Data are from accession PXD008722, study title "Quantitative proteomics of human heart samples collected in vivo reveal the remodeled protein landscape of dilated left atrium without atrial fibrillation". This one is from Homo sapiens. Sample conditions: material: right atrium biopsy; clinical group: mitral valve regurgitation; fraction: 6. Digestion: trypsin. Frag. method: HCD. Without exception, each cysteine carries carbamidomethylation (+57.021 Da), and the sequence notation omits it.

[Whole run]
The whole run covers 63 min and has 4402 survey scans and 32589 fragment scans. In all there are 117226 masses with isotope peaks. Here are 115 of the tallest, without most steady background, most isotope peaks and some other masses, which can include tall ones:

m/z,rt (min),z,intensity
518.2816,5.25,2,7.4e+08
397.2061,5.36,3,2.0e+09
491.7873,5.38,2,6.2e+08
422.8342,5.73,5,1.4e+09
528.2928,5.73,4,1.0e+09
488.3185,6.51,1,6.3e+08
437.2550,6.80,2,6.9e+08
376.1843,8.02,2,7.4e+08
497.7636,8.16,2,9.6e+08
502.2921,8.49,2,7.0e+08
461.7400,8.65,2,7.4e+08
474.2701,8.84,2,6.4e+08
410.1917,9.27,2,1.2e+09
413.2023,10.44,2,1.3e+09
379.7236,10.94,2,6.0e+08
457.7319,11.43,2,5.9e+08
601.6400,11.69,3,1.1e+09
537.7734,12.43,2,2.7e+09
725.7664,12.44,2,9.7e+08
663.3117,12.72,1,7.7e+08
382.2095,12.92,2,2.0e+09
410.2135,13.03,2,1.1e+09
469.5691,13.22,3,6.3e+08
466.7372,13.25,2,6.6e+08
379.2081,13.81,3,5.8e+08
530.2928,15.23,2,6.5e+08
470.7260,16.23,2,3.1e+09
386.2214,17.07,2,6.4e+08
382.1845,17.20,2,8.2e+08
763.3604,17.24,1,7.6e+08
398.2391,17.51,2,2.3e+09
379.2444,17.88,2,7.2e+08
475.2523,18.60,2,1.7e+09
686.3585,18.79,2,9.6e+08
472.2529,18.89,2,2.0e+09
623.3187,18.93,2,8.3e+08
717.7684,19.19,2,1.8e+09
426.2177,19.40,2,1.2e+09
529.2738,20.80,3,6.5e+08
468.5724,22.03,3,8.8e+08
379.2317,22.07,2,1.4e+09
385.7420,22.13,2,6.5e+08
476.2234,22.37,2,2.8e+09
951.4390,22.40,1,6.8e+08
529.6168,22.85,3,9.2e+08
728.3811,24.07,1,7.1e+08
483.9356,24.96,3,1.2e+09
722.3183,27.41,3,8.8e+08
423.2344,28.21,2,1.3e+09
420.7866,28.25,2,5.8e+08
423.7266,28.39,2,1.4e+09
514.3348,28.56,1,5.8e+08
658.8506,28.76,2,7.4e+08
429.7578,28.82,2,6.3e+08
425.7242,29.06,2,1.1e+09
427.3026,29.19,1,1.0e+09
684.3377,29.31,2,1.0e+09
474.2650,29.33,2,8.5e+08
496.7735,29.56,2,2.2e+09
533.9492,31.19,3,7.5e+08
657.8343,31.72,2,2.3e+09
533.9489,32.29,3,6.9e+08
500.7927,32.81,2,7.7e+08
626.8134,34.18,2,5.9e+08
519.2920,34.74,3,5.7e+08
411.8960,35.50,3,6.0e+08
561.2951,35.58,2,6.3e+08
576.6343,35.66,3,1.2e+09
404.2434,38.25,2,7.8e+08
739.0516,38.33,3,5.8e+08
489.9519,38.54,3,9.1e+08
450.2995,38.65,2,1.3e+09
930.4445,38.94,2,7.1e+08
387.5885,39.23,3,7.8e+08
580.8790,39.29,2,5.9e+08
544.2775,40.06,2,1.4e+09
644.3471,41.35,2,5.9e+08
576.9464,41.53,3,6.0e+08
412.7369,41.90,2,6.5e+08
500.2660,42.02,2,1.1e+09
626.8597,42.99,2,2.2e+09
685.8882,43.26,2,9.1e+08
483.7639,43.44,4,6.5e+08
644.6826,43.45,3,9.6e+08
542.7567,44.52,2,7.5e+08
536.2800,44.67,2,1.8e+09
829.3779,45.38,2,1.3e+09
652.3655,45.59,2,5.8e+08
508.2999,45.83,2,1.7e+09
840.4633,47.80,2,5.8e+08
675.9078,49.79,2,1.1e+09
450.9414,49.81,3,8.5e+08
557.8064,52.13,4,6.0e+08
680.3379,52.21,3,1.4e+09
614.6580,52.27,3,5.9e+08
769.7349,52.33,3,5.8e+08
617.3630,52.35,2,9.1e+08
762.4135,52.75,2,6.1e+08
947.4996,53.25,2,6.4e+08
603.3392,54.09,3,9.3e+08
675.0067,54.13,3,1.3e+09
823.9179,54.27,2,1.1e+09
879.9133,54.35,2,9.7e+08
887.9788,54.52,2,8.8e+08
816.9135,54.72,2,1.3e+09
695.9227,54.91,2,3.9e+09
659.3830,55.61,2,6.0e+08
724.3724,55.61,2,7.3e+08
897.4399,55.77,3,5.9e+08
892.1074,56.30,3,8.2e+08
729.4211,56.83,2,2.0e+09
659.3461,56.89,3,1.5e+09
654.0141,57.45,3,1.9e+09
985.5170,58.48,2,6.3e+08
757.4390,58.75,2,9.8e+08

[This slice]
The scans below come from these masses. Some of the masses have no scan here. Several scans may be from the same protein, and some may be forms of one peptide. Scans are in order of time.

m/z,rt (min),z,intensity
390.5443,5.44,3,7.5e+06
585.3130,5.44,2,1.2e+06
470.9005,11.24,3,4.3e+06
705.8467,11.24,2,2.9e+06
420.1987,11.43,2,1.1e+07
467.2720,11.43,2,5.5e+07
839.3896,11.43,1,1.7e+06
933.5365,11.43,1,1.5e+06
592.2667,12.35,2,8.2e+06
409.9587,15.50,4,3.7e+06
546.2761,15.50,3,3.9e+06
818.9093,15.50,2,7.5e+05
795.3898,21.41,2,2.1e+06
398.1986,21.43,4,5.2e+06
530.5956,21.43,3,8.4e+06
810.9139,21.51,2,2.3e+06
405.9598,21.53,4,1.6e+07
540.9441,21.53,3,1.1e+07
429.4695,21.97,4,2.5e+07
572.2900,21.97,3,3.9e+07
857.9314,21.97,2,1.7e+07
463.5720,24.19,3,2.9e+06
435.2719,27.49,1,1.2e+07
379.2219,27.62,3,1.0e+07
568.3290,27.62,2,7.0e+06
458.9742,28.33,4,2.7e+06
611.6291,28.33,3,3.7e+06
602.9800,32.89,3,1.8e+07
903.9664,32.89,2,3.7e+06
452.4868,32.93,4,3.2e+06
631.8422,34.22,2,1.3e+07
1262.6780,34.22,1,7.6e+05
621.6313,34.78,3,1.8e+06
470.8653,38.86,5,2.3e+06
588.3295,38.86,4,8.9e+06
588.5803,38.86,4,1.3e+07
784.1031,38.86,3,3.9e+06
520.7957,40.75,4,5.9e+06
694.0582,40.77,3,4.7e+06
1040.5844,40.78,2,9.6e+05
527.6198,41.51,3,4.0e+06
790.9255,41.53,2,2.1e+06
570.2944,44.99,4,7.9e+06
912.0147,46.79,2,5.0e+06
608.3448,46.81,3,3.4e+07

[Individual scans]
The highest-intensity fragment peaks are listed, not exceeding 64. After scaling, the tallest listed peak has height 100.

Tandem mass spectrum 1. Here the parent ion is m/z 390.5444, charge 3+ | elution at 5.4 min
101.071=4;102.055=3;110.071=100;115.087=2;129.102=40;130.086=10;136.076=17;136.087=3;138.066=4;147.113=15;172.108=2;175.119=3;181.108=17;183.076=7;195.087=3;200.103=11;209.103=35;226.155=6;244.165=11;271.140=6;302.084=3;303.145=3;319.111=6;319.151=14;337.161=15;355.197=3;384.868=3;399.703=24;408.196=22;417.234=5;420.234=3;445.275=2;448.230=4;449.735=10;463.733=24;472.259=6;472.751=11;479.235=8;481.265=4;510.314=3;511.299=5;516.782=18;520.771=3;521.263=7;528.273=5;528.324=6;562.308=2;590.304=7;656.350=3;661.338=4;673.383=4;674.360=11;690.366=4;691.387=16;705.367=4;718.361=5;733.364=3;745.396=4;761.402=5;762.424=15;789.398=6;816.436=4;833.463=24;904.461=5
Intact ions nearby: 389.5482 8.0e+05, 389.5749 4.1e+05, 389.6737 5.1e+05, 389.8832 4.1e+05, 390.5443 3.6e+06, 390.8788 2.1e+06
Assignment: HAQAAYRQPK [high, 99%]
Protein: Titin (TTN, Q8WZ42)
Marked peaks:
m/z 101.07: immonium Q
m/z 110.07: immonium H
m/z 129.10: y1-18
m/z 130.09: y1-17
m/z 136.08: immonium Y
m/z 147.11: y1
m/z 172.11: AQ-28 internal
m/z 181.11: a2
m/z 200.10: AQ internal
m/z 209.10: b2
m/z 226.16: y2-18
m/z 244.17: y2
m/z 271.14: AQA internal
m/z 319.15: b3-18
m/z 337.16: b3
m/z 355.20: y3-17
m/z 384.87: precursor-17(3+)
m/z 399.70: b7(2+)
m/z 408.20: b4
m/z 417.23: y7(2+)
m/z 448.23: YRQ internal
m/z 463.73: b8(2+)
m/z 472.75: y8-17(2+)
m/z 479.24: b5
m/z 481.27: y8(2+)
m/z 510.31: y4-18
m/z 511.30: y4-17
m/z 516.78: y9(2+)
m/z 528.32: y4
m/z 674.36: y5-17
m/z 691.39: y5
m/z 745.40: y6-17
m/z 762.42: y6
m/z 816.44: y7-17
m/z 833.46: y7

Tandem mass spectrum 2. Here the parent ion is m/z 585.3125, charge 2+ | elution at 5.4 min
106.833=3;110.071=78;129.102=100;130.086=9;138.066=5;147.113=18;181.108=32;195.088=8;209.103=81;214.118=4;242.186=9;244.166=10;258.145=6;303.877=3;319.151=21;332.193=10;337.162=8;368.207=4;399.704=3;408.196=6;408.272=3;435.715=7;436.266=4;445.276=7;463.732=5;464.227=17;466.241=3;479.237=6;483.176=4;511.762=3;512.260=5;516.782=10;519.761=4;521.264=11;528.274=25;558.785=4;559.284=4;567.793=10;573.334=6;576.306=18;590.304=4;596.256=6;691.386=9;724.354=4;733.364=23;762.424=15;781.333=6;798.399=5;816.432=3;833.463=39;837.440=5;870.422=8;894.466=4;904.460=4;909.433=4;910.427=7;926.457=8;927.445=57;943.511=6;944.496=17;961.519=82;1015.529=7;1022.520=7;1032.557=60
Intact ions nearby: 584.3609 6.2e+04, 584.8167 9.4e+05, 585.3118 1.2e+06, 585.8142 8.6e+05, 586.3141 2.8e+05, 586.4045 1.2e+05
The same neutral mass as scan 1, in a different charge state and at about the same time. Shared peaks include scan 1's b7(2+), b8(2+), y1, y2, y5, y6, y7 and y9(2+).
Assignment: HAQAAYRQPK [high, 99%]
Protein: Titin (TTN, Q8WZ42)
Marked peaks:
m/z 110.07: immonium H
m/z 129.10: y1-18
m/z 130.09: y1-17
m/z 147.11: y1
m/z 181.11: a2
m/z 209.10: b2
m/z 244.17: y2
m/z 319.15: b3-18
m/z 337.16: b3
m/z 399.70: b7(2+)
m/z 408.20: b4
m/z 463.73: b8(2+)
m/z 479.24: b5
m/z 512.26: b9(2+)
m/z 516.78: y9(2+)
m/z 576.31: precursor-18(2+)
m/z 691.39: y5
m/z 762.42: y6
m/z 798.40: b7
m/z 816.43: y7-17
m/z 833.46: y7
m/z 909.43: b8-17
m/z 926.46: b8
m/z 944.50: y8-17
m/z 961.52: y8
m/z 1015.53: y9-17
m/z 1032.56: y9
Another precursor seems to contribute: LKGHCQLGQK, 2+, precursor 584.82. Ions: b2 242.19, y3 332.19, b4 436.27, y4 445.28, y5 573.33, b6 724.35, y6 733.36, b7 837.44, y7 870.42, b8 894.47, y8 927.45, b9 1022.52

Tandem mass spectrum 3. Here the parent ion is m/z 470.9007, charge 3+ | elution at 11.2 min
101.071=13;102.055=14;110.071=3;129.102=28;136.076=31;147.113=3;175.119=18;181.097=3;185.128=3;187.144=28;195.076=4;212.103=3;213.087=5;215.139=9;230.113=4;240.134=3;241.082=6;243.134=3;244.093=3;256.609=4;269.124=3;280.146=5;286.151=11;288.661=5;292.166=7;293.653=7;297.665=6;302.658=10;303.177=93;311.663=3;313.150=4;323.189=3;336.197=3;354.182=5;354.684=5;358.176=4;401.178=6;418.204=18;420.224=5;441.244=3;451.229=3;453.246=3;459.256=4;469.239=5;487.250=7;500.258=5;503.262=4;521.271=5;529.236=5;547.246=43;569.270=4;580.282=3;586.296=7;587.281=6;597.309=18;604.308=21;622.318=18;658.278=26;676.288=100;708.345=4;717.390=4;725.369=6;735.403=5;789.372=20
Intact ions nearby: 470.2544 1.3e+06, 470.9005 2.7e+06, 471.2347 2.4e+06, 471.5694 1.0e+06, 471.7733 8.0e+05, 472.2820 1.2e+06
Assignment: YKQTTIEEDQR [high, 98%]
Protein: Titin (TTN, Q8WZ42)
Marked peaks:
m/z 101.07: immonium Q
m/z 102.06: immonium E
m/z 136.08: immonium Y
m/z 175.12: y1
m/z 187.14: TI-28 internal
m/z 212.10: QT-18 internal
m/z 215.14: TI internal
m/z 230.11: QT internal
m/z 243.13: IE internal
m/z 244.09: DQ internal
m/z 286.15: y2-17
m/z 292.17: b2
m/z 302.66: b5-18(2+)
m/z 303.18: y2
m/z 311.66: b5(2+)
m/z 401.18: y3-17
m/z 418.20: y3
m/z 420.22: b3
m/z 459.26: KQTT internal
m/z 503.26: b4-18
m/z 521.27: b4
m/z 529.24: y4-18
m/z 547.25: y4
m/z 604.31: b5-18
m/z 622.32: b5
m/z 658.28: y5-18
m/z 676.29: y5
m/z 717.39: b6-18
m/z 735.40: b6
m/z 789.37: y6

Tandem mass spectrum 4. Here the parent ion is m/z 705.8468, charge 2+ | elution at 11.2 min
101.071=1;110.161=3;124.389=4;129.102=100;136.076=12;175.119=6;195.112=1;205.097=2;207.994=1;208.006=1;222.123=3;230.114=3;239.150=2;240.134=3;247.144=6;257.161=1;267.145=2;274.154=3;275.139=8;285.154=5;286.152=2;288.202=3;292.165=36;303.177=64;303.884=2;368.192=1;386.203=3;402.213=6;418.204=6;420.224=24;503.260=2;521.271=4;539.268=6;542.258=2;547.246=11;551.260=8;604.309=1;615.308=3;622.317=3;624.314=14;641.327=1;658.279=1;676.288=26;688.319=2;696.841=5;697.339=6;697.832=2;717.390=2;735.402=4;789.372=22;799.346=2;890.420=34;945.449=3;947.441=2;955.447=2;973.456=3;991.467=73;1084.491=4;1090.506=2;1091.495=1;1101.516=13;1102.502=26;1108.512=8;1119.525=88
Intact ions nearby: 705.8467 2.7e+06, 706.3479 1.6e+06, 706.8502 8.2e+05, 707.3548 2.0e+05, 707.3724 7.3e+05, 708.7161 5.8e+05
Same neutral mass as scan 3, in a different charge state and at about the same time. Recurring here: that scan's b5, b6, y1, y2, y3, y4, y5 and y6.
Assignment: YKQTTIEEDQR [high, 99%]
Protein: Titin (TTN, Q8WZ42)
Marked peaks:
m/z 101.07: immonium Q
m/z 136.08: immonium Y
m/z 175.12: y1
m/z 230.11: QT internal
m/z 257.16: KQ internal
m/z 274.15: b2-18
m/z 275.14: b2-17
m/z 286.15: y2-17
m/z 292.17: b2
m/z 303.18: y2
m/z 402.21: b3-18
m/z 418.20: y3
m/z 420.22: b3
m/z 503.26: b4-18
m/z 521.27: b4
m/z 547.25: y4
m/z 551.26: y9-18(2+)
m/z 604.31: b5-18
m/z 615.31: y10-18(2+)
m/z 622.32: b5
m/z 624.31: y10(2+)
m/z 658.28: y5-18
m/z 676.29: y5
m/z 696.84: precursor-18(2+)
m/z 697.34: precursor-17(2+)
m/z 717.39: b6-18
m/z 735.40: b6
m/z 789.37: y6
m/z 890.42: y7
m/z 973.46: y8-18
m/z 991.47: y8
m/z 1090.51: b9-18
m/z 1091.50: b9-17
m/z 1101.52: y9-18
m/z 1102.50: y9-17
m/z 1108.51: b9
m/z 1119.53: y9

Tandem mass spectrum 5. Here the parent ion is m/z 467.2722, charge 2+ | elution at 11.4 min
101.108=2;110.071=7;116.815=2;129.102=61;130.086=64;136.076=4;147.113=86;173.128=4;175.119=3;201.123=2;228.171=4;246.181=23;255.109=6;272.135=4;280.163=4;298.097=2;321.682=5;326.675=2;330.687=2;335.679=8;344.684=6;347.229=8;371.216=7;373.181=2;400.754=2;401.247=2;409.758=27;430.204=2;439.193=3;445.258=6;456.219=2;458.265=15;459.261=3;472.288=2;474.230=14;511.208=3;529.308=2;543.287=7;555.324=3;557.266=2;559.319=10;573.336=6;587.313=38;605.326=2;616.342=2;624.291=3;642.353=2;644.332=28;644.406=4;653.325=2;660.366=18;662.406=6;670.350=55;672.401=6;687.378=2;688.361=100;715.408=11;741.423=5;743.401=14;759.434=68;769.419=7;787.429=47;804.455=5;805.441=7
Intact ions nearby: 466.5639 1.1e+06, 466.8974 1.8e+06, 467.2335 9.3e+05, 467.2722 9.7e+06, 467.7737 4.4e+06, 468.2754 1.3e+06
Assignment: DRTTLTVK [high, 99%]
Protein: Titin (TTN, Q8WZ42)
Marked peaks:
m/z 101.11: immonium K
m/z 129.10: y1-18
m/z 130.09: y1-17
m/z 147.11: y1
m/z 173.13: TV-28 internal
m/z 201.12: TV internal
m/z 228.17: y2-18
m/z 246.18: y2
m/z 255.11: b2-17
m/z 272.14: b2
m/z 335.68: b6-18(2+)
m/z 344.68: b6(2+)
m/z 347.23: y3
m/z 373.18: b3
m/z 400.75: y7-18(2+)
m/z 401.25: y7-17(2+)
m/z 409.76: y7(2+)
m/z 456.22: b4-18
m/z 458.27: precursor-18(2+)
m/z 472.29: RTTL internal
m/z 474.23: b4
m/z 559.32: a5
m/z 587.31: b5
m/z 660.37: a6
m/z 662.41: y6
m/z 670.35: b6-18
m/z 688.36: b6
m/z 759.43: a7
m/z 769.42: b7-18
m/z 787.43: b7

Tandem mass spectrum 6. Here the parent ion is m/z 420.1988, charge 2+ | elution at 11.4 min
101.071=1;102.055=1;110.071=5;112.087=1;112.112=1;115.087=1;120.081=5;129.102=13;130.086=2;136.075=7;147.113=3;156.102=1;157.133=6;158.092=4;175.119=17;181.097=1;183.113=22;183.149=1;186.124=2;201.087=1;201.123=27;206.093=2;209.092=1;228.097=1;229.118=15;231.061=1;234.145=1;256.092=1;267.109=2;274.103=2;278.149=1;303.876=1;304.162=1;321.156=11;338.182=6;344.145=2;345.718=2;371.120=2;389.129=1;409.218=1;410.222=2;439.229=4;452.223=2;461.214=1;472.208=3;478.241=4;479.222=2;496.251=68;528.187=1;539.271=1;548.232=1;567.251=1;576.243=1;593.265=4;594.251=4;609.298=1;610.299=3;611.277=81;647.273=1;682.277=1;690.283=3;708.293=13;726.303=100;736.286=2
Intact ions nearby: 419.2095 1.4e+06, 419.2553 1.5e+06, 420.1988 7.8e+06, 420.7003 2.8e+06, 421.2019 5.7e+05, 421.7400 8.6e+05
Assignment: LDDGTYR [high, 99%]
Protein: Titin (TTN, Q8WZ42)
Marked peaks:
m/z 112.09: immonium R-17
m/z 136.08: immonium Y
m/z 158.09: y1-17
m/z 175.12: y1
m/z 201.12: a2
m/z 229.12: b2
m/z 231.06: DD internal
m/z 256.09: DGT-18 internal
m/z 274.10: DGT internal
m/z 321.16: y2-17
m/z 338.18: y2
m/z 344.15: b3
m/z 389.13: DDGT internal
m/z 439.23: y3
m/z 478.24: y4-18
m/z 479.22: y4-17
m/z 496.25: y4
m/z 593.27: y5-18
m/z 594.25: y5-17
m/z 611.28: y5
m/z 708.29: y6-18
m/z 726.30: y6

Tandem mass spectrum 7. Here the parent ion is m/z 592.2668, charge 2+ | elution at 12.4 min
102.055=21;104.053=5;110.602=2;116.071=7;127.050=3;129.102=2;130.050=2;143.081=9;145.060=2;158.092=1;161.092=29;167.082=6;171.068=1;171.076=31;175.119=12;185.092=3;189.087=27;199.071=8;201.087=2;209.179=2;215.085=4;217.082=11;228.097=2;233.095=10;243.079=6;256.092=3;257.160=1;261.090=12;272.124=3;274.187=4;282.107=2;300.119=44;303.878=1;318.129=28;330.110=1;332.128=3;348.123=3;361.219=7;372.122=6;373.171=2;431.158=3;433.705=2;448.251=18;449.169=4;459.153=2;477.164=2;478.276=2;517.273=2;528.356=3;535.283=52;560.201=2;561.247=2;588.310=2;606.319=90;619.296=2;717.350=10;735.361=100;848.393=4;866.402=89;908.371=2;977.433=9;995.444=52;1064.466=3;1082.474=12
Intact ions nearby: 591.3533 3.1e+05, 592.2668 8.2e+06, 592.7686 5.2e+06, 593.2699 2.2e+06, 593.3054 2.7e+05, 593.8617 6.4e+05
Assignment: TSEMEASSSVR [high, 99%]
Protein: Titin (TTN, Q8WZ42)
Marked peaks:
m/z 102.06: immonium E
m/z 104.05: immonium M
m/z 158.09: y1-17
m/z 161.09: a2
m/z 171.08: b2-18
m/z 175.12: y1
m/z 189.09: b2
m/z 199.07: SE-18 internal
m/z 201.09: EA internal
m/z 217.08: SE internal
m/z 233.10: EM-28 internal
m/z 243.08: EM-18 internal
m/z 257.16: y2-17
m/z 261.09: EM internal
m/z 274.19: y2
m/z 300.12: b3-18
m/z 318.13: b3
m/z 330.11: SEM-18 internal
m/z 332.13: MEA internal
m/z 348.12: SEM internal
m/z 361.22: y3
m/z 431.16: b4-18
m/z 433.71: y8(2+)
m/z 448.25: y4
m/z 449.17: b4
m/z 477.16: SEME internal
m/z 517.27: y5-18
m/z 535.28: y5
m/z 560.20: b5-18
m/z 588.31: y6-18
m/z 606.32: y6
m/z 717.35: y7-18
m/z 735.36: y7
m/z 848.39: y8-18
m/z 866.40: y8
m/z 977.43: y9-18
m/z 995.44: y9
m/z 1064.47: y10-18
m/z 1082.47: y10

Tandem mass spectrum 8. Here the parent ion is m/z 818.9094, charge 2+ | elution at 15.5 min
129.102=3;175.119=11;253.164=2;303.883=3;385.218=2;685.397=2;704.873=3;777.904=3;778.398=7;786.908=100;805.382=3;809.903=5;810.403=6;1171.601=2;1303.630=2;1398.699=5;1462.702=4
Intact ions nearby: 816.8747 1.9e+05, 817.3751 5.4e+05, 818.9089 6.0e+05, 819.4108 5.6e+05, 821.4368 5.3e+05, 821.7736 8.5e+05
Assignment: IRDQYEM[Oxidation]PGKLDR [fairly high, 90%]
Protein: Titin (TTN, Q8WZ42)
Marked peaks:
m/z 175.12: y1
m/z 253.16: b2-17
m/z 385.22: b3
m/z 685.40: y6
m/z 786.91: precursor-64(2+)
m/z 805.38: b6
m/z 809.90: precursor-18(2+)
m/z 810.40: precursor-18(2+) 13C
m/z 1303.63: y11-64
m/z 1398.70: b12-64
m/z 1462.70: b12

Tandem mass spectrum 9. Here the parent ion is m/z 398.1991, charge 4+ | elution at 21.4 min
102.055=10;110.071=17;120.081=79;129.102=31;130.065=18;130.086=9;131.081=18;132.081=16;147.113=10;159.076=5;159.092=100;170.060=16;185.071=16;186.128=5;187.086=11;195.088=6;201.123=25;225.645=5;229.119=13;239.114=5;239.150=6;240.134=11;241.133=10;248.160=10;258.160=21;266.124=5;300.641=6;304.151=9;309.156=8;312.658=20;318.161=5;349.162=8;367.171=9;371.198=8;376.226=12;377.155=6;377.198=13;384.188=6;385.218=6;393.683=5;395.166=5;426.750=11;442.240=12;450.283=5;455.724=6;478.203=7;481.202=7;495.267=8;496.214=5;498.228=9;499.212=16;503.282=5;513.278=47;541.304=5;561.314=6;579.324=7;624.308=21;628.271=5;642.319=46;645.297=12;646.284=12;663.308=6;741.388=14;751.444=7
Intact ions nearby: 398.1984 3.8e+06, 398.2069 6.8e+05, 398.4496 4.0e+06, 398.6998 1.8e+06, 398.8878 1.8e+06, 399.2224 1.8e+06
Assignment: QKGSDFWVEAGHTK [high, 99%]
Protein: Titin (TTN, Q8WZ42)
Marked peaks:
m/z 102.06: immonium E
m/z 110.07: immonium H
m/z 120.08: b2-18(2+)
m/z 129.10: y1-18
m/z 130.09: y1-17
m/z 147.11: y1
m/z 159.09: immonium W
m/z 195.09: GH internal
m/z 201.12: VE-28 internal
m/z 229.12: VE internal
m/z 239.11: HT internal
m/z 239.15: b2-18
m/z 240.13: b2-17
m/z 248.16: y2
m/z 266.12: AGH internal
m/z 312.66: y6-18(2+)
m/z 367.17: AGHT internal
m/z 371.20: y7(2+)
m/z 384.19: b4-17
m/z 385.22: y3
m/z 395.17: EAGH internal
m/z 442.24: y4
m/z 455.72: y8-17(2+)
m/z 495.27: y5-18
m/z 498.23: b5-18
m/z 499.21: b5-17
m/z 513.28: y5
m/z 624.31: y6-18
m/z 642.32: y6
m/z 645.30: b6-18
m/z 646.28: b6-17
m/z 663.31: b6
m/z 741.39: y7

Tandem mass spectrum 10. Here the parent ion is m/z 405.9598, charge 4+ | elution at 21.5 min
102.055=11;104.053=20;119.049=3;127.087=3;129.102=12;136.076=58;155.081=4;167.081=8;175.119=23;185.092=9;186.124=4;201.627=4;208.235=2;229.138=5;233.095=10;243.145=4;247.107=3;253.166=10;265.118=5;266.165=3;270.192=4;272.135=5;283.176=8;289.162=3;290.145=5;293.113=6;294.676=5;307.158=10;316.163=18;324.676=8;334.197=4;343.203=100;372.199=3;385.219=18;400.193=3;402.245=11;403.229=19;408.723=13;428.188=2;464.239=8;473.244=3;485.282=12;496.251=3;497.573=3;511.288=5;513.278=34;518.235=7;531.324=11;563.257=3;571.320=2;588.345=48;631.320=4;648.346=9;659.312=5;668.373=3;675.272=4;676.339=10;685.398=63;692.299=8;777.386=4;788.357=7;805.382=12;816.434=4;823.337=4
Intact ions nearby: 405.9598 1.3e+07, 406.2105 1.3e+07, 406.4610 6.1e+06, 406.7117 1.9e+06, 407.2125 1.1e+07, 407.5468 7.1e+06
Compared with scan 8, this peptide measures about 15.99 Da lighter. Recurring here: scan 8's b3, b6, y1 and y6.
Assignment: IRDQYEMPGKLDR [high, 99%]
Protein: Titin (TTN, Q8WZ42)
Marked peaks:
m/z 102.06: immonium E
m/z 104.05: immonium M
m/z 127.09: b2-17(2+)
m/z 136.08: immonium Y
m/z 155.08: PG internal
m/z 175.12: y1
m/z 186.12: GK internal
m/z 229.14: y6(3+)
m/z 253.17: b2-17
m/z 265.12: YE-28 internal
m/z 266.17: y4(2+)
m/z 270.19: b2
m/z 272.14: y2-18
m/z 283.18: PGK internal
m/z 290.15: y2
m/z 293.11: YE internal
m/z 294.68: y5(2+)
m/z 334.20: y6-18(2+)
m/z 343.20: y6(2+)
m/z 385.22: b3
m/z 400.19: RDQ internal
m/z 403.23: y3
m/z 408.72: y7(2+)
m/z 464.24: y8-18(2+)
m/z 473.24: y8(2+)
m/z 485.28: a4
m/z 496.25: b4-17
m/z 511.29: PGKLD internal
m/z 513.28: b4
m/z 531.32: y4
m/z 563.26: RDQY internal
m/z 571.32: y5-17
m/z 588.35: y5
m/z 648.35: a5
m/z 659.31: b5-17
m/z 668.37: y6-17
m/z 676.34: b5
m/z 685.40: y6
m/z 777.39: a6
m/z 788.36: b6-17
m/z 805.38: b6
m/z 816.43: y7

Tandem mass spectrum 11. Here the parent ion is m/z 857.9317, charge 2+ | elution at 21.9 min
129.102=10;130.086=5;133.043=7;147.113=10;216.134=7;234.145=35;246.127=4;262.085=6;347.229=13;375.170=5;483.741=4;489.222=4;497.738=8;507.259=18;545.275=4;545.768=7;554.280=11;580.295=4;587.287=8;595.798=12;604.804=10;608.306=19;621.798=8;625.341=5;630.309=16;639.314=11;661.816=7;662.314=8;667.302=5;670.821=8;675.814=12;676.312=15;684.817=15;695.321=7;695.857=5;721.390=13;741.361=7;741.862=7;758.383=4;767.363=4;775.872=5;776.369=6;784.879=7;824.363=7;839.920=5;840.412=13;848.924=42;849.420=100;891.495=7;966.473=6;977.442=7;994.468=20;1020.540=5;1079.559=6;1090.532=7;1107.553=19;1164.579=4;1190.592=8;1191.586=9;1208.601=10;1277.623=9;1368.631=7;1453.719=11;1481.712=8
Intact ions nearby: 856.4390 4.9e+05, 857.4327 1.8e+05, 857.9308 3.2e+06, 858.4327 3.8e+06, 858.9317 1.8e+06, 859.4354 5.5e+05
Assignment: QASHRDEGILTCISK [high, 99%]
Protein: Titin (TTN, Q8WZ42)
Marked peaks:
m/z 129.10: y1-18
m/z 130.09: y1-17
m/z 133.04: immonium C(cam)
m/z 147.11: y1
m/z 216.13: y2-18
m/z 234.15: y2
m/z 262.09: TC internal
m/z 347.23: y3
m/z 375.17: LTC internal
m/z 489.22: b9-17(2+)
m/z 497.74: b9(2+)
m/z 507.26: y4
m/z 545.28: b10-18(2+)
m/z 545.77: b10-17(2+)
m/z 554.28: b10(2+)
m/z 580.30: b5
m/z 595.80: b11-18(2+)
m/z 604.80: b11(2+)
m/z 608.31: y5
m/z 675.81: b12-18(2+)
m/z 676.31: b12-17(2+)
m/z 684.82: b12(2+)
m/z 695.32: b6
m/z 721.39: y6
m/z 741.36: b13(2+)
m/z 741.86: b13(2+) 13C
m/z 758.38: y13(2+)
m/z 775.87: b14-18(2+)
m/z 776.37: b14-17(2+)
m/z 784.88: b14(2+)
m/z 824.36: b7
m/z 848.92: precursor-18(2+)
m/z 849.42: precursor-17(2+)
m/z 891.50: y8
m/z 966.47: a9
m/z 977.44: b9-17
m/z 994.47: b9
m/z 1020.54: y9
m/z 1079.56: a10
m/z 1090.53: b10-17
m/z 1107.55: b10
m/z 1190.59: b11-18
m/z 1191.59: b11-18 13C
m/z 1208.60: b11
m/z 1368.63: b12
m/z 1453.72: a13
m/z 1481.71: b13

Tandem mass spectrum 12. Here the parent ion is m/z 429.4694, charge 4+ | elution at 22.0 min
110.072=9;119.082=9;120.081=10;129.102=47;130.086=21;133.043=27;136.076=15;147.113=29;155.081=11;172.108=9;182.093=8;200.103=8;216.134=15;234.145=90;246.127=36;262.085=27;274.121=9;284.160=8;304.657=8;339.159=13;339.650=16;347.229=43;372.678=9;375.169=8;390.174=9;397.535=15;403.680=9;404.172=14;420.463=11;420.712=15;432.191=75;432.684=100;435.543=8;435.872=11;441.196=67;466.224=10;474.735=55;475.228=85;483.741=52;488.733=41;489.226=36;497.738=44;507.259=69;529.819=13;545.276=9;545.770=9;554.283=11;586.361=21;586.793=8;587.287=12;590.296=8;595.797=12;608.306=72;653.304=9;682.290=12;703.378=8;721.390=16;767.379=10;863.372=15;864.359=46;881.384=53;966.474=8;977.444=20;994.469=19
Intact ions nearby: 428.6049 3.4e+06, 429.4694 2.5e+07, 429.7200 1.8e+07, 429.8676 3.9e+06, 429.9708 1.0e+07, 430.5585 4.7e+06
Same neutral mass as scan 11, in a different charge state and at about the same time. Recurring here: scan 11's b9(2+), b10(2+), y1, y2, y3, y4, y5 and y6.
Assignment: QASHRDEGILTCISK [high, 99%]
Protein: Titin (TTN, Q8WZ42)
Marked peaks:
m/z 110.07: immonium H
m/z 129.10: y1-18
m/z 130.09: y1-17
m/z 133.04: immonium C(cam)
m/z 147.11: y1
m/z 172.11: a2
m/z 182.09: b2-18
m/z 200.10: b2
m/z 216.13: y2-18
m/z 234.15: y2
m/z 246.13: CI-28 internal
m/z 262.09: TC internal
m/z 274.12: CI internal
m/z 304.66: y5(2+)
m/z 339.16: b6-18(2+)
m/z 339.65: b6-17(2+)
m/z 347.23: y3
m/z 375.17: LTC internal
m/z 403.68: b7-18(2+)
m/z 404.17: b7-17(2+)
m/z 432.19: b8-18(2+)
m/z 432.68: b8-17(2+)
m/z 441.20: b8(2+)
m/z 488.73: b9-18(2+)
m/z 489.23: b9-17(2+)
m/z 497.74: b9(2+)
m/z 507.26: y4
m/z 545.28: b10-18(2+)
m/z 545.77: b10-17(2+)
m/z 554.28: b10(2+)
m/z 590.30: y5-18
m/z 595.80: b11-18(2+)
m/z 608.31: y5
m/z 703.38: y6-18
m/z 721.39: y6
m/z 863.37: b8-18
m/z 864.36: b8-17
m/z 881.38: b8
m/z 966.47: a9
m/z 977.44: b9-17
m/z 994.47: b9

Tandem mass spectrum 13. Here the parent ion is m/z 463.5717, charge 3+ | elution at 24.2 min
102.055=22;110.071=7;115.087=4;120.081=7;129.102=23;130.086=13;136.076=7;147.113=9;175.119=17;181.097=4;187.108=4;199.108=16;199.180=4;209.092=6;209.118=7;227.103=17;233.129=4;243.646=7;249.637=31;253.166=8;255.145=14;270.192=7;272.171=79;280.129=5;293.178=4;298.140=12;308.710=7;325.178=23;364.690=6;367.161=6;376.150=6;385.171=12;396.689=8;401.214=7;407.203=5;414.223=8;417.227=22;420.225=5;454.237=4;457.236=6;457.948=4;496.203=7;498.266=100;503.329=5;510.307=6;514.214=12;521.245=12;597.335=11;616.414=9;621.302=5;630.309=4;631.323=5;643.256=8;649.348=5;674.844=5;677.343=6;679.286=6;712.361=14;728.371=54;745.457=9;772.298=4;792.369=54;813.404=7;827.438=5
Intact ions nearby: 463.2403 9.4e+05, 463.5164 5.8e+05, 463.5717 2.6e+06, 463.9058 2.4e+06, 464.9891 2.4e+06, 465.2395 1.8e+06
Assignment: LRM[Oxidation]PYDVPEPR [high, 99%]
Protein: Titin (TTN, Q8WZ42)
Marked peaks:
m/z 102.06: immonium E
m/z 136.08: immonium Y
m/z 175.12: y1
m/z 199.11: PE-28 internal
m/z 209.09: PE-18 internal
m/z 209.12: b3(2+)
m/z 227.10: PE internal
m/z 249.64: y4(2+)
m/z 253.17: b2-17
m/z 255.15: y2-17
m/z 270.19: b2
m/z 272.17: y2
m/z 376.15: PYD internal
m/z 396.69: b6(2+)
m/z 401.21: y3
m/z 417.23: b3
m/z 498.27: y4
m/z 597.34: y5
m/z 649.35: a5
m/z 677.34: b5
m/z 712.36: y6
m/z 728.37: b6-64
m/z 792.37: b6
m/z 827.44: b7-64

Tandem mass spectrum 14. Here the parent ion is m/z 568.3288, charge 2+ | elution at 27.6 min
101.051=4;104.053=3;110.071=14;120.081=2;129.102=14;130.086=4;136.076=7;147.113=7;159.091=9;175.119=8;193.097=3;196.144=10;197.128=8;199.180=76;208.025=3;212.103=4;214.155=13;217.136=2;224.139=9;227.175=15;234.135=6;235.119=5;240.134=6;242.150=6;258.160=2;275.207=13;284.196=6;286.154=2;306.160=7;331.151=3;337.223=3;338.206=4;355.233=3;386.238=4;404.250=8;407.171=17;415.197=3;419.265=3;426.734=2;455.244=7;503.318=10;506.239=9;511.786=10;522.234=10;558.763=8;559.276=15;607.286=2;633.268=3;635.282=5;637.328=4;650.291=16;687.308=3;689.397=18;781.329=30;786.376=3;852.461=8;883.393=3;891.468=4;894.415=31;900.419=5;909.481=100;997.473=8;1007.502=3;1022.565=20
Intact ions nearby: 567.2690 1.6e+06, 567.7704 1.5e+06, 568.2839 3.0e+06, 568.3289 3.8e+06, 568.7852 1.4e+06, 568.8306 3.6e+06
Assignment: IIGYWVEKK [high, 99%]
Protein: Titin (TTN, Q8WZ42)
Marked peaks:
m/z 129.10: y1-18
m/z 130.09: y1-17
m/z 136.08: immonium Y
m/z 147.11: y1
m/z 159.09: immonium W
m/z 199.18: a2
m/z 227.18: b2
m/z 258.16: WV-28 internal
m/z 275.21: y2
m/z 284.20: b3
m/z 286.15: WV internal
m/z 386.24: y3-18
m/z 404.25: y3
m/z 407.17: GYW internal
m/z 415.20: WVE internal
m/z 426.73: y6(2+)
m/z 455.24: y7(2+)
m/z 503.32: y4
m/z 506.24: GYWV internal
m/z 511.79: y8(2+)
m/z 689.40: y5
m/z 852.46: y6
m/z 891.47: y7-18
m/z 909.48: y7
m/z 1022.57: y8
Another precursor seems to contribute: QLIMQSEMR, 2+, precursor 568.28. Ions: y1 175.12, b2 242.15, y2 306.16, b3 355.23, y4 522.23, y5 650.29, y6 781.33, y7 894.42, y8 1007.50

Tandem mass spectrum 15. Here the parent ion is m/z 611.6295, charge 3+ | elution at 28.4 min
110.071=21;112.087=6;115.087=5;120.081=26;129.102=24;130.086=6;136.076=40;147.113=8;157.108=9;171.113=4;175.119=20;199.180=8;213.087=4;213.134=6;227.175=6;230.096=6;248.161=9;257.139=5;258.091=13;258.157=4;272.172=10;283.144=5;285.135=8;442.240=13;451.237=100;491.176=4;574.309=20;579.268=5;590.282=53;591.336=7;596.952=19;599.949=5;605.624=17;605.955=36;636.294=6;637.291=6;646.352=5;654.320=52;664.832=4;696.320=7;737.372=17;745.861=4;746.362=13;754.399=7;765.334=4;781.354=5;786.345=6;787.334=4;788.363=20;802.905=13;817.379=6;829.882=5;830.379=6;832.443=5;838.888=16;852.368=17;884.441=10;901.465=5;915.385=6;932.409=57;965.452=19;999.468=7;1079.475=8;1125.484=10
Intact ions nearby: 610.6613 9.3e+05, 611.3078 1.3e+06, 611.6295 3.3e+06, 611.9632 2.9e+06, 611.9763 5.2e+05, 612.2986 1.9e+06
Assignment: RTPSPDYDFYYRPR [high, 99%]
Protein: Titin (TTN, Q8WZ42)
Marked peaks:
m/z 112.09: immonium R-17
m/z 120.08: immonium F
m/z 136.08: immonium Y
m/z 157.11: y1-18
m/z 175.12: y1
m/z 213.09: PD internal
m/z 258.16: b2
m/z 272.17: y2
m/z 442.24: b4
m/z 451.24: y6(2+)
m/z 491.18: PDYD internal
m/z 574.31: y4-17
m/z 590.28: y8(2+)
m/z 591.34: y4
m/z 605.62: precursor-18(3+)
m/z 605.96: precursor-17(3+)
m/z 637.29: b6-17
m/z 654.32: b6
m/z 696.32: y10(2+)
m/z 737.37: y5-17
m/z 754.40: y5
m/z 781.35: b12(2+)
m/z 788.36: y12(2+)
m/z 817.38: b7
m/z 829.88: b13(2+)
m/z 830.38: y13-17(2+)
m/z 838.89: y13(2+)
m/z 884.44: y6-17
m/z 901.47: y6
m/z 915.39: b8-17
m/z 932.41: b8
m/z 999.47: y7-17
m/z 1079.48: b9

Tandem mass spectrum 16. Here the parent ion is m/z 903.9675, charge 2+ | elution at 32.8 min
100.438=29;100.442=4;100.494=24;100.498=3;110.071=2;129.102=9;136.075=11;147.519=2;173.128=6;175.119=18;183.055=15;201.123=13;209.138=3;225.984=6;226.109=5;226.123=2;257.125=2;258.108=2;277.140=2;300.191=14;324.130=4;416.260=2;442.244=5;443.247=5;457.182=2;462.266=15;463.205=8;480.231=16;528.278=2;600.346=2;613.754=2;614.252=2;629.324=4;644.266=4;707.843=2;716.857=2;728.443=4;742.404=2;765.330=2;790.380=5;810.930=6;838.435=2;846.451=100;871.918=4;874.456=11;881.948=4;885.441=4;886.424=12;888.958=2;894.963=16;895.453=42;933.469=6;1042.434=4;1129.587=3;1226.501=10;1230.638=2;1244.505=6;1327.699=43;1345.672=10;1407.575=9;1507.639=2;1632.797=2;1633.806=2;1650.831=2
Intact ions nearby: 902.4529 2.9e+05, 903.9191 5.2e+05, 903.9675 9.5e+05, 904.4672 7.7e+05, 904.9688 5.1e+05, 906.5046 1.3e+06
Assignment: DAHRPGWLPVSESVTR [high, 99%]
Protein: Titin (TTN, Q8WZ42)
Marked peaks:
m/z 110.07: immonium H
m/z 173.13: VT-28 internal
m/z 175.12: y1
m/z 201.12: VT internal
m/z 324.13: b3
m/z 462.27: y4
m/z 463.21: b4-17
m/z 480.23: b4
m/z 707.84: b13-18(2+)
m/z 716.86: b13(2+)
m/z 742.40: y13(2+)
m/z 810.93: y14(2+)
m/z 846.45: y15(2+)
m/z 874.46: y8
m/z 894.96: precursor-18(2+)
m/z 895.45: precursor-17(2+)
m/z 933.47: b8
m/z 1129.59: b10
m/z 1230.64: y11
m/z 1327.70: y12
m/z 1345.67: b12
m/z 1632.80: b15
m/z 1633.81: b15 13C

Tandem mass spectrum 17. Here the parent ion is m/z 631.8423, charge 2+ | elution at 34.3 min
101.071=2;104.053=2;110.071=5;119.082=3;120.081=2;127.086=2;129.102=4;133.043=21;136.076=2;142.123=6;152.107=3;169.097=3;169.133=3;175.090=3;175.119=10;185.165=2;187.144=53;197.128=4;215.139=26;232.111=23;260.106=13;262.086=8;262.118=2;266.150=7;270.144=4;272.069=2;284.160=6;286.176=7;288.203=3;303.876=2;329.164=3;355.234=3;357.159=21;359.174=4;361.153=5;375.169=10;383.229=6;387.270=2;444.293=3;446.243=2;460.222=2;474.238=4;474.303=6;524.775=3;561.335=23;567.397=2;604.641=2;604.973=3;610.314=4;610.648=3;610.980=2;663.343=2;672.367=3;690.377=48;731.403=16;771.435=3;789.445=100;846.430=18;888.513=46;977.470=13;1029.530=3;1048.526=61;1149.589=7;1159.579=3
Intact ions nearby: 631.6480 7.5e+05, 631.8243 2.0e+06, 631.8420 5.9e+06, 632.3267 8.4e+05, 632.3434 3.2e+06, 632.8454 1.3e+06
Assignment: LTCVVESSVLR [high, 99%]
Protein: Titin (TTN, Q8WZ42)
Marked peaks:
m/z 133.04: immonium C(cam)
m/z 175.12: y1
m/z 187.14: a2
m/z 197.13: b2-18
m/z 215.14: b2
m/z 232.11: CV-28 internal
m/z 260.11: CV internal
m/z 262.09: TC internal
m/z 288.20: y2
m/z 357.16: b3-18
m/z 359.17: CVV internal
m/z 361.15: TCV internal
m/z 375.17: b3
m/z 387.27: y3
m/z 446.24: a4
m/z 460.22: TCVV internal
m/z 474.24: b4
m/z 474.30: y4
m/z 524.78: y9(2+)
m/z 561.34: y5
m/z 672.37: y6-18
m/z 690.38: y6
m/z 771.44: y7-18
m/z 789.45: y7
m/z 888.51: y8
m/z 1149.59: y10

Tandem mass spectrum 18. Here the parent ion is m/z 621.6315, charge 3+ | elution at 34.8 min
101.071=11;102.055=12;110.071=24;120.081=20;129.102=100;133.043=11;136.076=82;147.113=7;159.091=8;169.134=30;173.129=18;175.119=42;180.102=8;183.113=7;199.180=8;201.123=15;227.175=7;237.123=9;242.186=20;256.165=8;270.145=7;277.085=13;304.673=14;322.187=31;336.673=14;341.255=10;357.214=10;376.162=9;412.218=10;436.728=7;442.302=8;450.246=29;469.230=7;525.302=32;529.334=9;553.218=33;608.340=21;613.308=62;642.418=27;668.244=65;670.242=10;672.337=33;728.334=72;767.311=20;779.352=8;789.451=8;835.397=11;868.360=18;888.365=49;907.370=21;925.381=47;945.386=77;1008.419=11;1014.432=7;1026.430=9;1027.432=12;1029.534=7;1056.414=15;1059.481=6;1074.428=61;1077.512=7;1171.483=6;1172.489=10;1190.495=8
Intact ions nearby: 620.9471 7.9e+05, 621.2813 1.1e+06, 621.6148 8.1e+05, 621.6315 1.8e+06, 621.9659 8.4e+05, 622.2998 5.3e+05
Assignment: LKVTSLM[Oxidation]EGCDYQFR [high, 99%]
Protein: Titin (TTN, Q8WZ42)
Marked peaks:
m/z 101.07: immonium Q
m/z 102.06: immonium E
m/z 120.08: immonium F
m/z 133.04: immonium C(cam)
m/z 136.08: immonium Y
m/z 173.13: VT-28 internal
m/z 175.12: y1
m/z 183.11: VT-18 internal
m/z 201.12: VT internal
m/z 242.19: b2
m/z 256.17: b5-18(2+)
m/z 277.09: M[Oxidation]E internal
m/z 322.19: y2
m/z 341.26: b3
m/z 442.30: b4
m/z 450.25: y3
m/z 529.33: b5
m/z 613.31: y4
m/z 642.42: b6
m/z 728.33: y5
m/z 789.45: b7
m/z 888.37: y6
m/z 945.39: y7
m/z 1056.41: y8-18
m/z 1074.43: y8

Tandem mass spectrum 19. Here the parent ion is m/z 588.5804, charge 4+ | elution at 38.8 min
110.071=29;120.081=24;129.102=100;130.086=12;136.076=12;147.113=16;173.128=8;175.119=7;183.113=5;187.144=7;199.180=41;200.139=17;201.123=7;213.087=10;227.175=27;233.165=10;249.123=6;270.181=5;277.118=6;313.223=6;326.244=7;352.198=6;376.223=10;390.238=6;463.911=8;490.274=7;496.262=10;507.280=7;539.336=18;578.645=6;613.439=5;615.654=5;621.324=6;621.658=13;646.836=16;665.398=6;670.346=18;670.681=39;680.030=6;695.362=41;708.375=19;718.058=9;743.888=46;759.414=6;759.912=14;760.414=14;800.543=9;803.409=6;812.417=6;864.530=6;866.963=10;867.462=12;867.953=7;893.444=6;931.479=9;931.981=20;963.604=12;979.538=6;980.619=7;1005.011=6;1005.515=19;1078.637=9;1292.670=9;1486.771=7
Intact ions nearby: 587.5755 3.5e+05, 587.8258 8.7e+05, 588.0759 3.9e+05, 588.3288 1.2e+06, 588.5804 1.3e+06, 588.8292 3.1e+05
Assignment: AKLTVTLHPPPTDSTLRPMFK isolated at M+1 [fairly high, 90%]
Protein: Titin (TTN, Q8WZ42)
Marked peaks:
m/z 110.07: immonium H
m/z 120.08: immonium F
m/z 129.10: y1-18
m/z 130.09: y1-17
m/z 147.11: y1
m/z 183.11: b2-17
m/z 200.14: b2
m/z 313.22: b3
m/z 352.20: TLH internal
m/z 463.91: y12(3+)
m/z 490.27: y8(2+)
m/z 496.26: y13(3+)
m/z 646.84: y11(2+)
m/z 680.03: y18(3+)
m/z 695.36: y12(2+)
m/z 743.89: y13(2+)
m/z 803.41: y14-18(2+)
m/z 812.42: y14(2+)
m/z 864.53: b8
m/z 979.54: y8
m/z 1292.67: y11
m/z 1486.77: y13

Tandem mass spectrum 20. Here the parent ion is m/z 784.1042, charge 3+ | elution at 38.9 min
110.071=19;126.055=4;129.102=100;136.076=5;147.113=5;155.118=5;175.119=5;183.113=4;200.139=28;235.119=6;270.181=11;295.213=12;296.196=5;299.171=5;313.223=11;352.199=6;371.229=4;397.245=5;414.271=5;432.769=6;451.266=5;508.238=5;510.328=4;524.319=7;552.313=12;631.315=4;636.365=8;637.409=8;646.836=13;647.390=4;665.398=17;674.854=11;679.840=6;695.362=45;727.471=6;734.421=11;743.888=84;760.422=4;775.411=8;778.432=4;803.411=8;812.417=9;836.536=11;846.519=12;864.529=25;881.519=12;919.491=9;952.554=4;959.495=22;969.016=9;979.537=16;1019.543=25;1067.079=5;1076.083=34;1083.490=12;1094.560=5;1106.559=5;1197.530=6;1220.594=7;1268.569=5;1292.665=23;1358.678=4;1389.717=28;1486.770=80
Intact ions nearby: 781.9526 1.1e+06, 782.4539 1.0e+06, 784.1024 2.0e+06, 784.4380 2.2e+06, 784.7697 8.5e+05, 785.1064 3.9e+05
Assignment: AKLTVTLHPPPTDSTLRPMFK [high, 99%]
Protein: Titin (TTN, Q8WZ42)
Marked peaks:
m/z 110.07: immonium H
m/z 129.10: y1-18
m/z 147.11: y1
m/z 183.11: b2-17
m/z 200.14: b2
m/z 235.12: HP internal
m/z 295.21: b3-18
m/z 296.20: b3-17
m/z 313.22: b3
m/z 352.20: TLH internal
m/z 397.25: b4-17
m/z 414.27: b4
m/z 432.77: b8(2+)
m/z 451.27: VTLH internal
m/z 508.24: PPPTD internal
m/z 646.84: y11(2+)
m/z 695.36: y12(2+)
m/z 727.47: b7
m/z 743.89: y13(2+)
m/z 760.42: y20(3+)
m/z 778.43: precursor-17(3+)
m/z 803.41: y14-18(2+)
m/z 812.42: y14(2+)
m/z 836.54: a8
m/z 846.52: b8-18
m/z 864.53: b8
m/z 919.49: y16(2+)
m/z 969.02: y17(2+)
m/z 979.54: y8
m/z 1019.54: y18(2+)
m/z 1067.08: y19-18(2+)
m/z 1076.08: y19(2+)
m/z 1094.56: y9
m/z 1292.67: y11
m/z 1389.72: y12
m/z 1486.77: y13
Another precursor seems to contribute: NALANPLYCPDYR, 2+, precursor 783.87. Ions: y1 175.12, b3 299.17, y8 1083.49, y9 1197.53, y10 1268.57

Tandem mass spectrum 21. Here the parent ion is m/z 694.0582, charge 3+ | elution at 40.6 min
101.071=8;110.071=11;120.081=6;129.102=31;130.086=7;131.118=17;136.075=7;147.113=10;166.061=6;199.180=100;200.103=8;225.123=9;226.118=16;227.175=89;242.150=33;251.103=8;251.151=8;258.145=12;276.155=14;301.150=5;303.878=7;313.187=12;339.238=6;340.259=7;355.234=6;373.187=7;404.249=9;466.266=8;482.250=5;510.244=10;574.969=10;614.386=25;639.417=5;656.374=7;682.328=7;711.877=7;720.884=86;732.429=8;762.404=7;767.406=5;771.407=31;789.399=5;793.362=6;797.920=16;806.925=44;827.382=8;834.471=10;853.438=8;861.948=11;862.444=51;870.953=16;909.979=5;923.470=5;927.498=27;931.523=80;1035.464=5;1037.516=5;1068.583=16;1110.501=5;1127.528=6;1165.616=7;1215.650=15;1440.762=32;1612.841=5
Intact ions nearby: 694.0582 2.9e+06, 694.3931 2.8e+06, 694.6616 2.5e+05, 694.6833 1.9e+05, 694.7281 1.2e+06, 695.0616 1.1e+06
Assignment: LLLQATPQFHPGYPLKEK [high, 99%]
Protein: Titin (TTN, Q8WZ42)
Marked peaks:
m/z 101.07: immonium Q
m/z 110.07: immonium H
m/z 120.08: immonium F
m/z 129.10: y1-18
m/z 130.09: y1-17
m/z 136.08: immonium Y
m/z 147.11: y1
m/z 199.18: a2
m/z 200.10: QA internal
m/z 226.12: PQ internal
m/z 227.18: b2
m/z 242.15: LQ internal
m/z 258.15: y2-18
m/z 276.16: y2
m/z 301.15: QAT internal
m/z 313.19: LQA internal
m/z 339.24: PLK internal
m/z 340.26: b3
m/z 355.23: LLQ internal
m/z 373.19: PQF internal
m/z 404.25: y3
m/z 466.27: y8(2+)
m/z 510.24: PQFH internal
m/z 614.39: y5
m/z 656.37: PGYPLK internal
m/z 711.88: y12-18(2+)
m/z 720.88: y12(2+)
m/z 762.40: y13-18(2+)
m/z 771.41: y13(2+)
m/z 797.92: y14-18(2+)
m/z 806.93: y14(2+)
m/z 834.47: y7
m/z 861.95: y15-18(2+)
m/z 862.44: y15-17(2+)
m/z 870.95: y15(2+)
m/z 927.50: y16(2+)
m/z 931.52: y8
m/z 1068.58: y9
m/z 1215.65: y10
m/z 1440.76: y12
m/z 1612.84: y14

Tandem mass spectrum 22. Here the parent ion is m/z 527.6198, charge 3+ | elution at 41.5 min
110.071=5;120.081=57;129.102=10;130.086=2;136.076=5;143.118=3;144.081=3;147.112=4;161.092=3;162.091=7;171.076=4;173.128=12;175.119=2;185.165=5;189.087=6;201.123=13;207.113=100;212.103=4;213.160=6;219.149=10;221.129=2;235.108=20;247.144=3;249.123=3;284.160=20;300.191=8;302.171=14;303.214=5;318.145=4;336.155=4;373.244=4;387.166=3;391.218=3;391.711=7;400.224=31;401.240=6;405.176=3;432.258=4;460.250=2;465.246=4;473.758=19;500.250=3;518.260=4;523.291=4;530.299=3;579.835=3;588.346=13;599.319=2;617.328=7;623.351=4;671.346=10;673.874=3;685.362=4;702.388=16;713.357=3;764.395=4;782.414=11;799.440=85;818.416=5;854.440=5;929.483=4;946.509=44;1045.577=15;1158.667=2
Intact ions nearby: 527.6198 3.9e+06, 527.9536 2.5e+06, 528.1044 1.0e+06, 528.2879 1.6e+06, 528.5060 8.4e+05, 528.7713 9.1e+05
Assignment: SFTSLVFPNGVERK [high, 99%]
Protein: Titin (TTN, Q8WZ42)
Marked peaks:
m/z 120.08: immonium F
m/z 129.10: y1-18
m/z 130.09: y1-17
m/z 147.11: y1
m/z 161.09: TS-28 internal
m/z 171.08: TS-18 internal
m/z 173.13: SL-28 internal
m/z 185.17: LV-28 internal
m/z 189.09: TS internal
m/z 201.12: SL internal
m/z 207.11: a2
m/z 212.10: PN internal
m/z 213.16: LV internal
m/z 219.15: VF-28 internal
m/z 221.13: FT-28 internal
m/z 235.11: b2
m/z 247.14: VF internal
m/z 249.12: FT internal
m/z 284.16: TSL-18 internal
m/z 300.19: SLV internal
m/z 302.17: TSL internal
m/z 303.21: y2
m/z 318.15: b3-18
m/z 336.16: b3
m/z 391.22: y7-18(2+)
m/z 391.71: y7-17(2+)
m/z 400.22: y7(2+)
m/z 401.24: TSLV internal
m/z 405.18: b4-18
m/z 432.26: y3
m/z 465.25: y8-17(2+)
m/z 473.76: y8(2+)
m/z 518.26: b5-18
m/z 523.29: y9(2+)
m/z 579.84: y10(2+)
m/z 588.35: y5
m/z 617.33: b6-18
m/z 623.35: y11(2+)
m/z 673.87: y12(2+)
m/z 685.36: y6-17
m/z 702.39: y6
m/z 764.40: b7-18
m/z 782.41: b7
m/z 799.44: y7
m/z 929.48: y8-17
m/z 946.51: y8
m/z 1045.58: y9
m/z 1158.67: y10

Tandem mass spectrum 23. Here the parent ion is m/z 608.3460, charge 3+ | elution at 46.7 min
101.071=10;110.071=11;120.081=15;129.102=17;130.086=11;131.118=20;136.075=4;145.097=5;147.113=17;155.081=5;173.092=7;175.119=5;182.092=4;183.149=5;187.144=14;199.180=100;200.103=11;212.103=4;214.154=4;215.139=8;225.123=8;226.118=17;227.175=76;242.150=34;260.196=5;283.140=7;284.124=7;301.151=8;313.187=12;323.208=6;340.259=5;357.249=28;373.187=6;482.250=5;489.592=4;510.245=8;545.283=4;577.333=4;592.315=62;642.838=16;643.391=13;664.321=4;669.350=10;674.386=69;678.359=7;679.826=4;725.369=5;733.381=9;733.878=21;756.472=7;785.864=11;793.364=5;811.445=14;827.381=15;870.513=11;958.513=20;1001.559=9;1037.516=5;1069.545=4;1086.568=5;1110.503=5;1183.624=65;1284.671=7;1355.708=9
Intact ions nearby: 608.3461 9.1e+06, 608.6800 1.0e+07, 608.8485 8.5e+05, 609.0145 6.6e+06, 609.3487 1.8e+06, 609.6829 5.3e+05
Relative to scan 21, the neutral mass is about 257.14 Da lighter. Recurring here: that scan's b2, b3 and y1. Shifted by that mass: that scan's y5 to 357.25 (y3 here), y7 to 577.33 (y5 here), y8 to 674.39 (y6 here), y9 to 811.45 (y7 here), y10 to 958.51 (y8 here).
Assignment: LLLQATPQFHPGYPLK [high, 99%]
Protein: Titin (TTN, Q8WZ42)
Marked peaks:
m/z 101.07: immonium Q
m/z 110.07: immonium H
m/z 120.08: immonium F
m/z 129.10: y1-18
m/z 130.09: y1-17
m/z 136.08: immonium Y
m/z 145.10: AT-28 internal
m/z 147.11: y1
m/z 155.08: PG internal
m/z 173.09: AT internal
m/z 199.18: a2
m/z 200.10: QA internal
m/z 214.15: LQ-28 internal
m/z 226.12: PQ internal
m/z 227.18: b2
m/z 242.15: LQ internal
m/z 260.20: y2
m/z 283.14: QAT-18 internal
m/z 301.15: QAT internal
m/z 313.19: LQA internal
m/z 340.26: b3
m/z 357.25: y3
m/z 373.19: PQF internal
m/z 510.25: PQFH internal
m/z 577.33: y5
m/z 592.32: y10(2+)
m/z 642.84: y11(2+)
m/z 664.32: PQFHPG internal
m/z 669.35: y12-18(2+)
m/z 674.39: y6
m/z 678.36: y12(2+)
m/z 733.38: y13-18(2+)
m/z 733.88: y13-17(2+)
m/z 811.45: y7
m/z 958.51: y8
m/z 1069.55: y9-17
m/z 1086.57: y9
m/z 1183.62: y10
m/z 1284.67: y11
m/z 1355.71: y12
Another precursor seems to contribute: TLMNLGGLAVAR, 2+, precursor 608.35. Ions: y1 175.12, b2 215.14, y7 643.39, y8 756.47, y9 870.51, y10 1001.56

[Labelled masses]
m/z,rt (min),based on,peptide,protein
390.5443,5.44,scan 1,HAQAAYRQPK,TTN
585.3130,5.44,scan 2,HAQAAYRQPK,TTN
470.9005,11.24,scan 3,YKQTTIEEDQR,TTN
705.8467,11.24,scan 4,YKQTTIEEDQR,TTN
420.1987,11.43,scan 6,LDDGTYR,TTN
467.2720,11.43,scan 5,DRTTLTVK,TTN
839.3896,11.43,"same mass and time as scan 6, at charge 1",LDDGTYR,TTN
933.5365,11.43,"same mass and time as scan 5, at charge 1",DRTTLTVK,TTN
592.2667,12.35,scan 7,TSEMEASSSVR,TTN
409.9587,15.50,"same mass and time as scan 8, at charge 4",IRDQYEM[Oxidation]PGKLDR,TTN
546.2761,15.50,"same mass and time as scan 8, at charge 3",IRDQYEM[Oxidation]PGKLDR,TTN
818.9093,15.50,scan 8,IRDQYEM[Oxidation]PGKLDR,TTN
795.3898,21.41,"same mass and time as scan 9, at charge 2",QKGSDFWVEAGHTK,TTN
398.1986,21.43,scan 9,QKGSDFWVEAGHTK,TTN
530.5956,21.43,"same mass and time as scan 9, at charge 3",QKGSDFWVEAGHTK,TTN
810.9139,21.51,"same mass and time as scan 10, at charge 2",IRDQYEMPGKLDR,TTN
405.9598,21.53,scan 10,IRDQYEMPGKLDR,TTN
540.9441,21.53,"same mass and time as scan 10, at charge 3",IRDQYEMPGKLDR,TTN
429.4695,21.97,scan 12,QASHRDEGILTCISK,TTN
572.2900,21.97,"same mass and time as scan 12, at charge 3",QASHRDEGILTCISK,TTN
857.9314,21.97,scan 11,QASHRDEGILTCISK,TTN
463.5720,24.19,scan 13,LRM[Oxidation]PYDVPEPR,TTN
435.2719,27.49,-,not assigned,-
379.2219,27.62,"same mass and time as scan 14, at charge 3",IIGYWVEKK,TTN
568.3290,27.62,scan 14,IIGYWVEKK,TTN
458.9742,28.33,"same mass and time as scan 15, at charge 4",RTPSPDYDFYYRPR,TTN
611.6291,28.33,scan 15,RTPSPDYDFYYRPR,TTN
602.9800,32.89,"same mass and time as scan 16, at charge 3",DAHRPGWLPVSESVTR,TTN
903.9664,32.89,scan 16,DAHRPGWLPVSESVTR,TTN
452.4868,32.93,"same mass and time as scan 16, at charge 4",DAHRPGWLPVSESVTR,TTN
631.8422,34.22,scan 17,LTCVVESSVLR,TTN
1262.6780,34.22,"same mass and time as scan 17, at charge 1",LTCVVESSVLR,TTN
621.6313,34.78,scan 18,LKVTSLM[Oxidation]EGCDYQFR,TTN
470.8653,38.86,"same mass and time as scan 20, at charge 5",AKLTVTLHPPPTDSTLRPMFK,TTN
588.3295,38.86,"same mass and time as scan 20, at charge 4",AKLTVTLHPPPTDSTLRPMFK,TTN
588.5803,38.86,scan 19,AKLTVTLHPPPTDSTLRPMFK isolated at M+1,TTN
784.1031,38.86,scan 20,AKLTVTLHPPPTDSTLRPMFK,TTN
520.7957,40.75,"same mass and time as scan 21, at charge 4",LLLQATPQFHPGYPLKEK,TTN
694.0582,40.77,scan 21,LLLQATPQFHPGYPLKEK,TTN
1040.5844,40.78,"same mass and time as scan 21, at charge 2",LLLQATPQFHPGYPLKEK,TTN
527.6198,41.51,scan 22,SFTSLVFPNGVERK,TTN
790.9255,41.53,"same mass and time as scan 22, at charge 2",SFTSLVFPNGVERK,TTN
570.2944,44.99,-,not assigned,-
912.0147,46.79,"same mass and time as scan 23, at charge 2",LLLQATPQFHPGYPLK,TTN
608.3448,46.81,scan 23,LLLQATPQFHPGYPLK,TTN

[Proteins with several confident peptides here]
- Scans 1, 2, 3, 4, 5, 6, 7, 8, 9, 10, 11, 12, 13, 14, 15, 16, 17, 18, 19, 20, 21, 22 and 23: 18 peptides of Titin (TTN, Q8WZ42). These scans cover residues 29513-29526, 29628-29635, 29799-29807, 30227-30241, 30800-30815, 31547-31564, 32008-32021, 32561-32567, 32705-32725, 32895-32905, 32907-32917, 32933-32945, 32997-33010, 33109-33118, 33429-33439, 33662-33672 and 34025-34039 of its 34350 residues.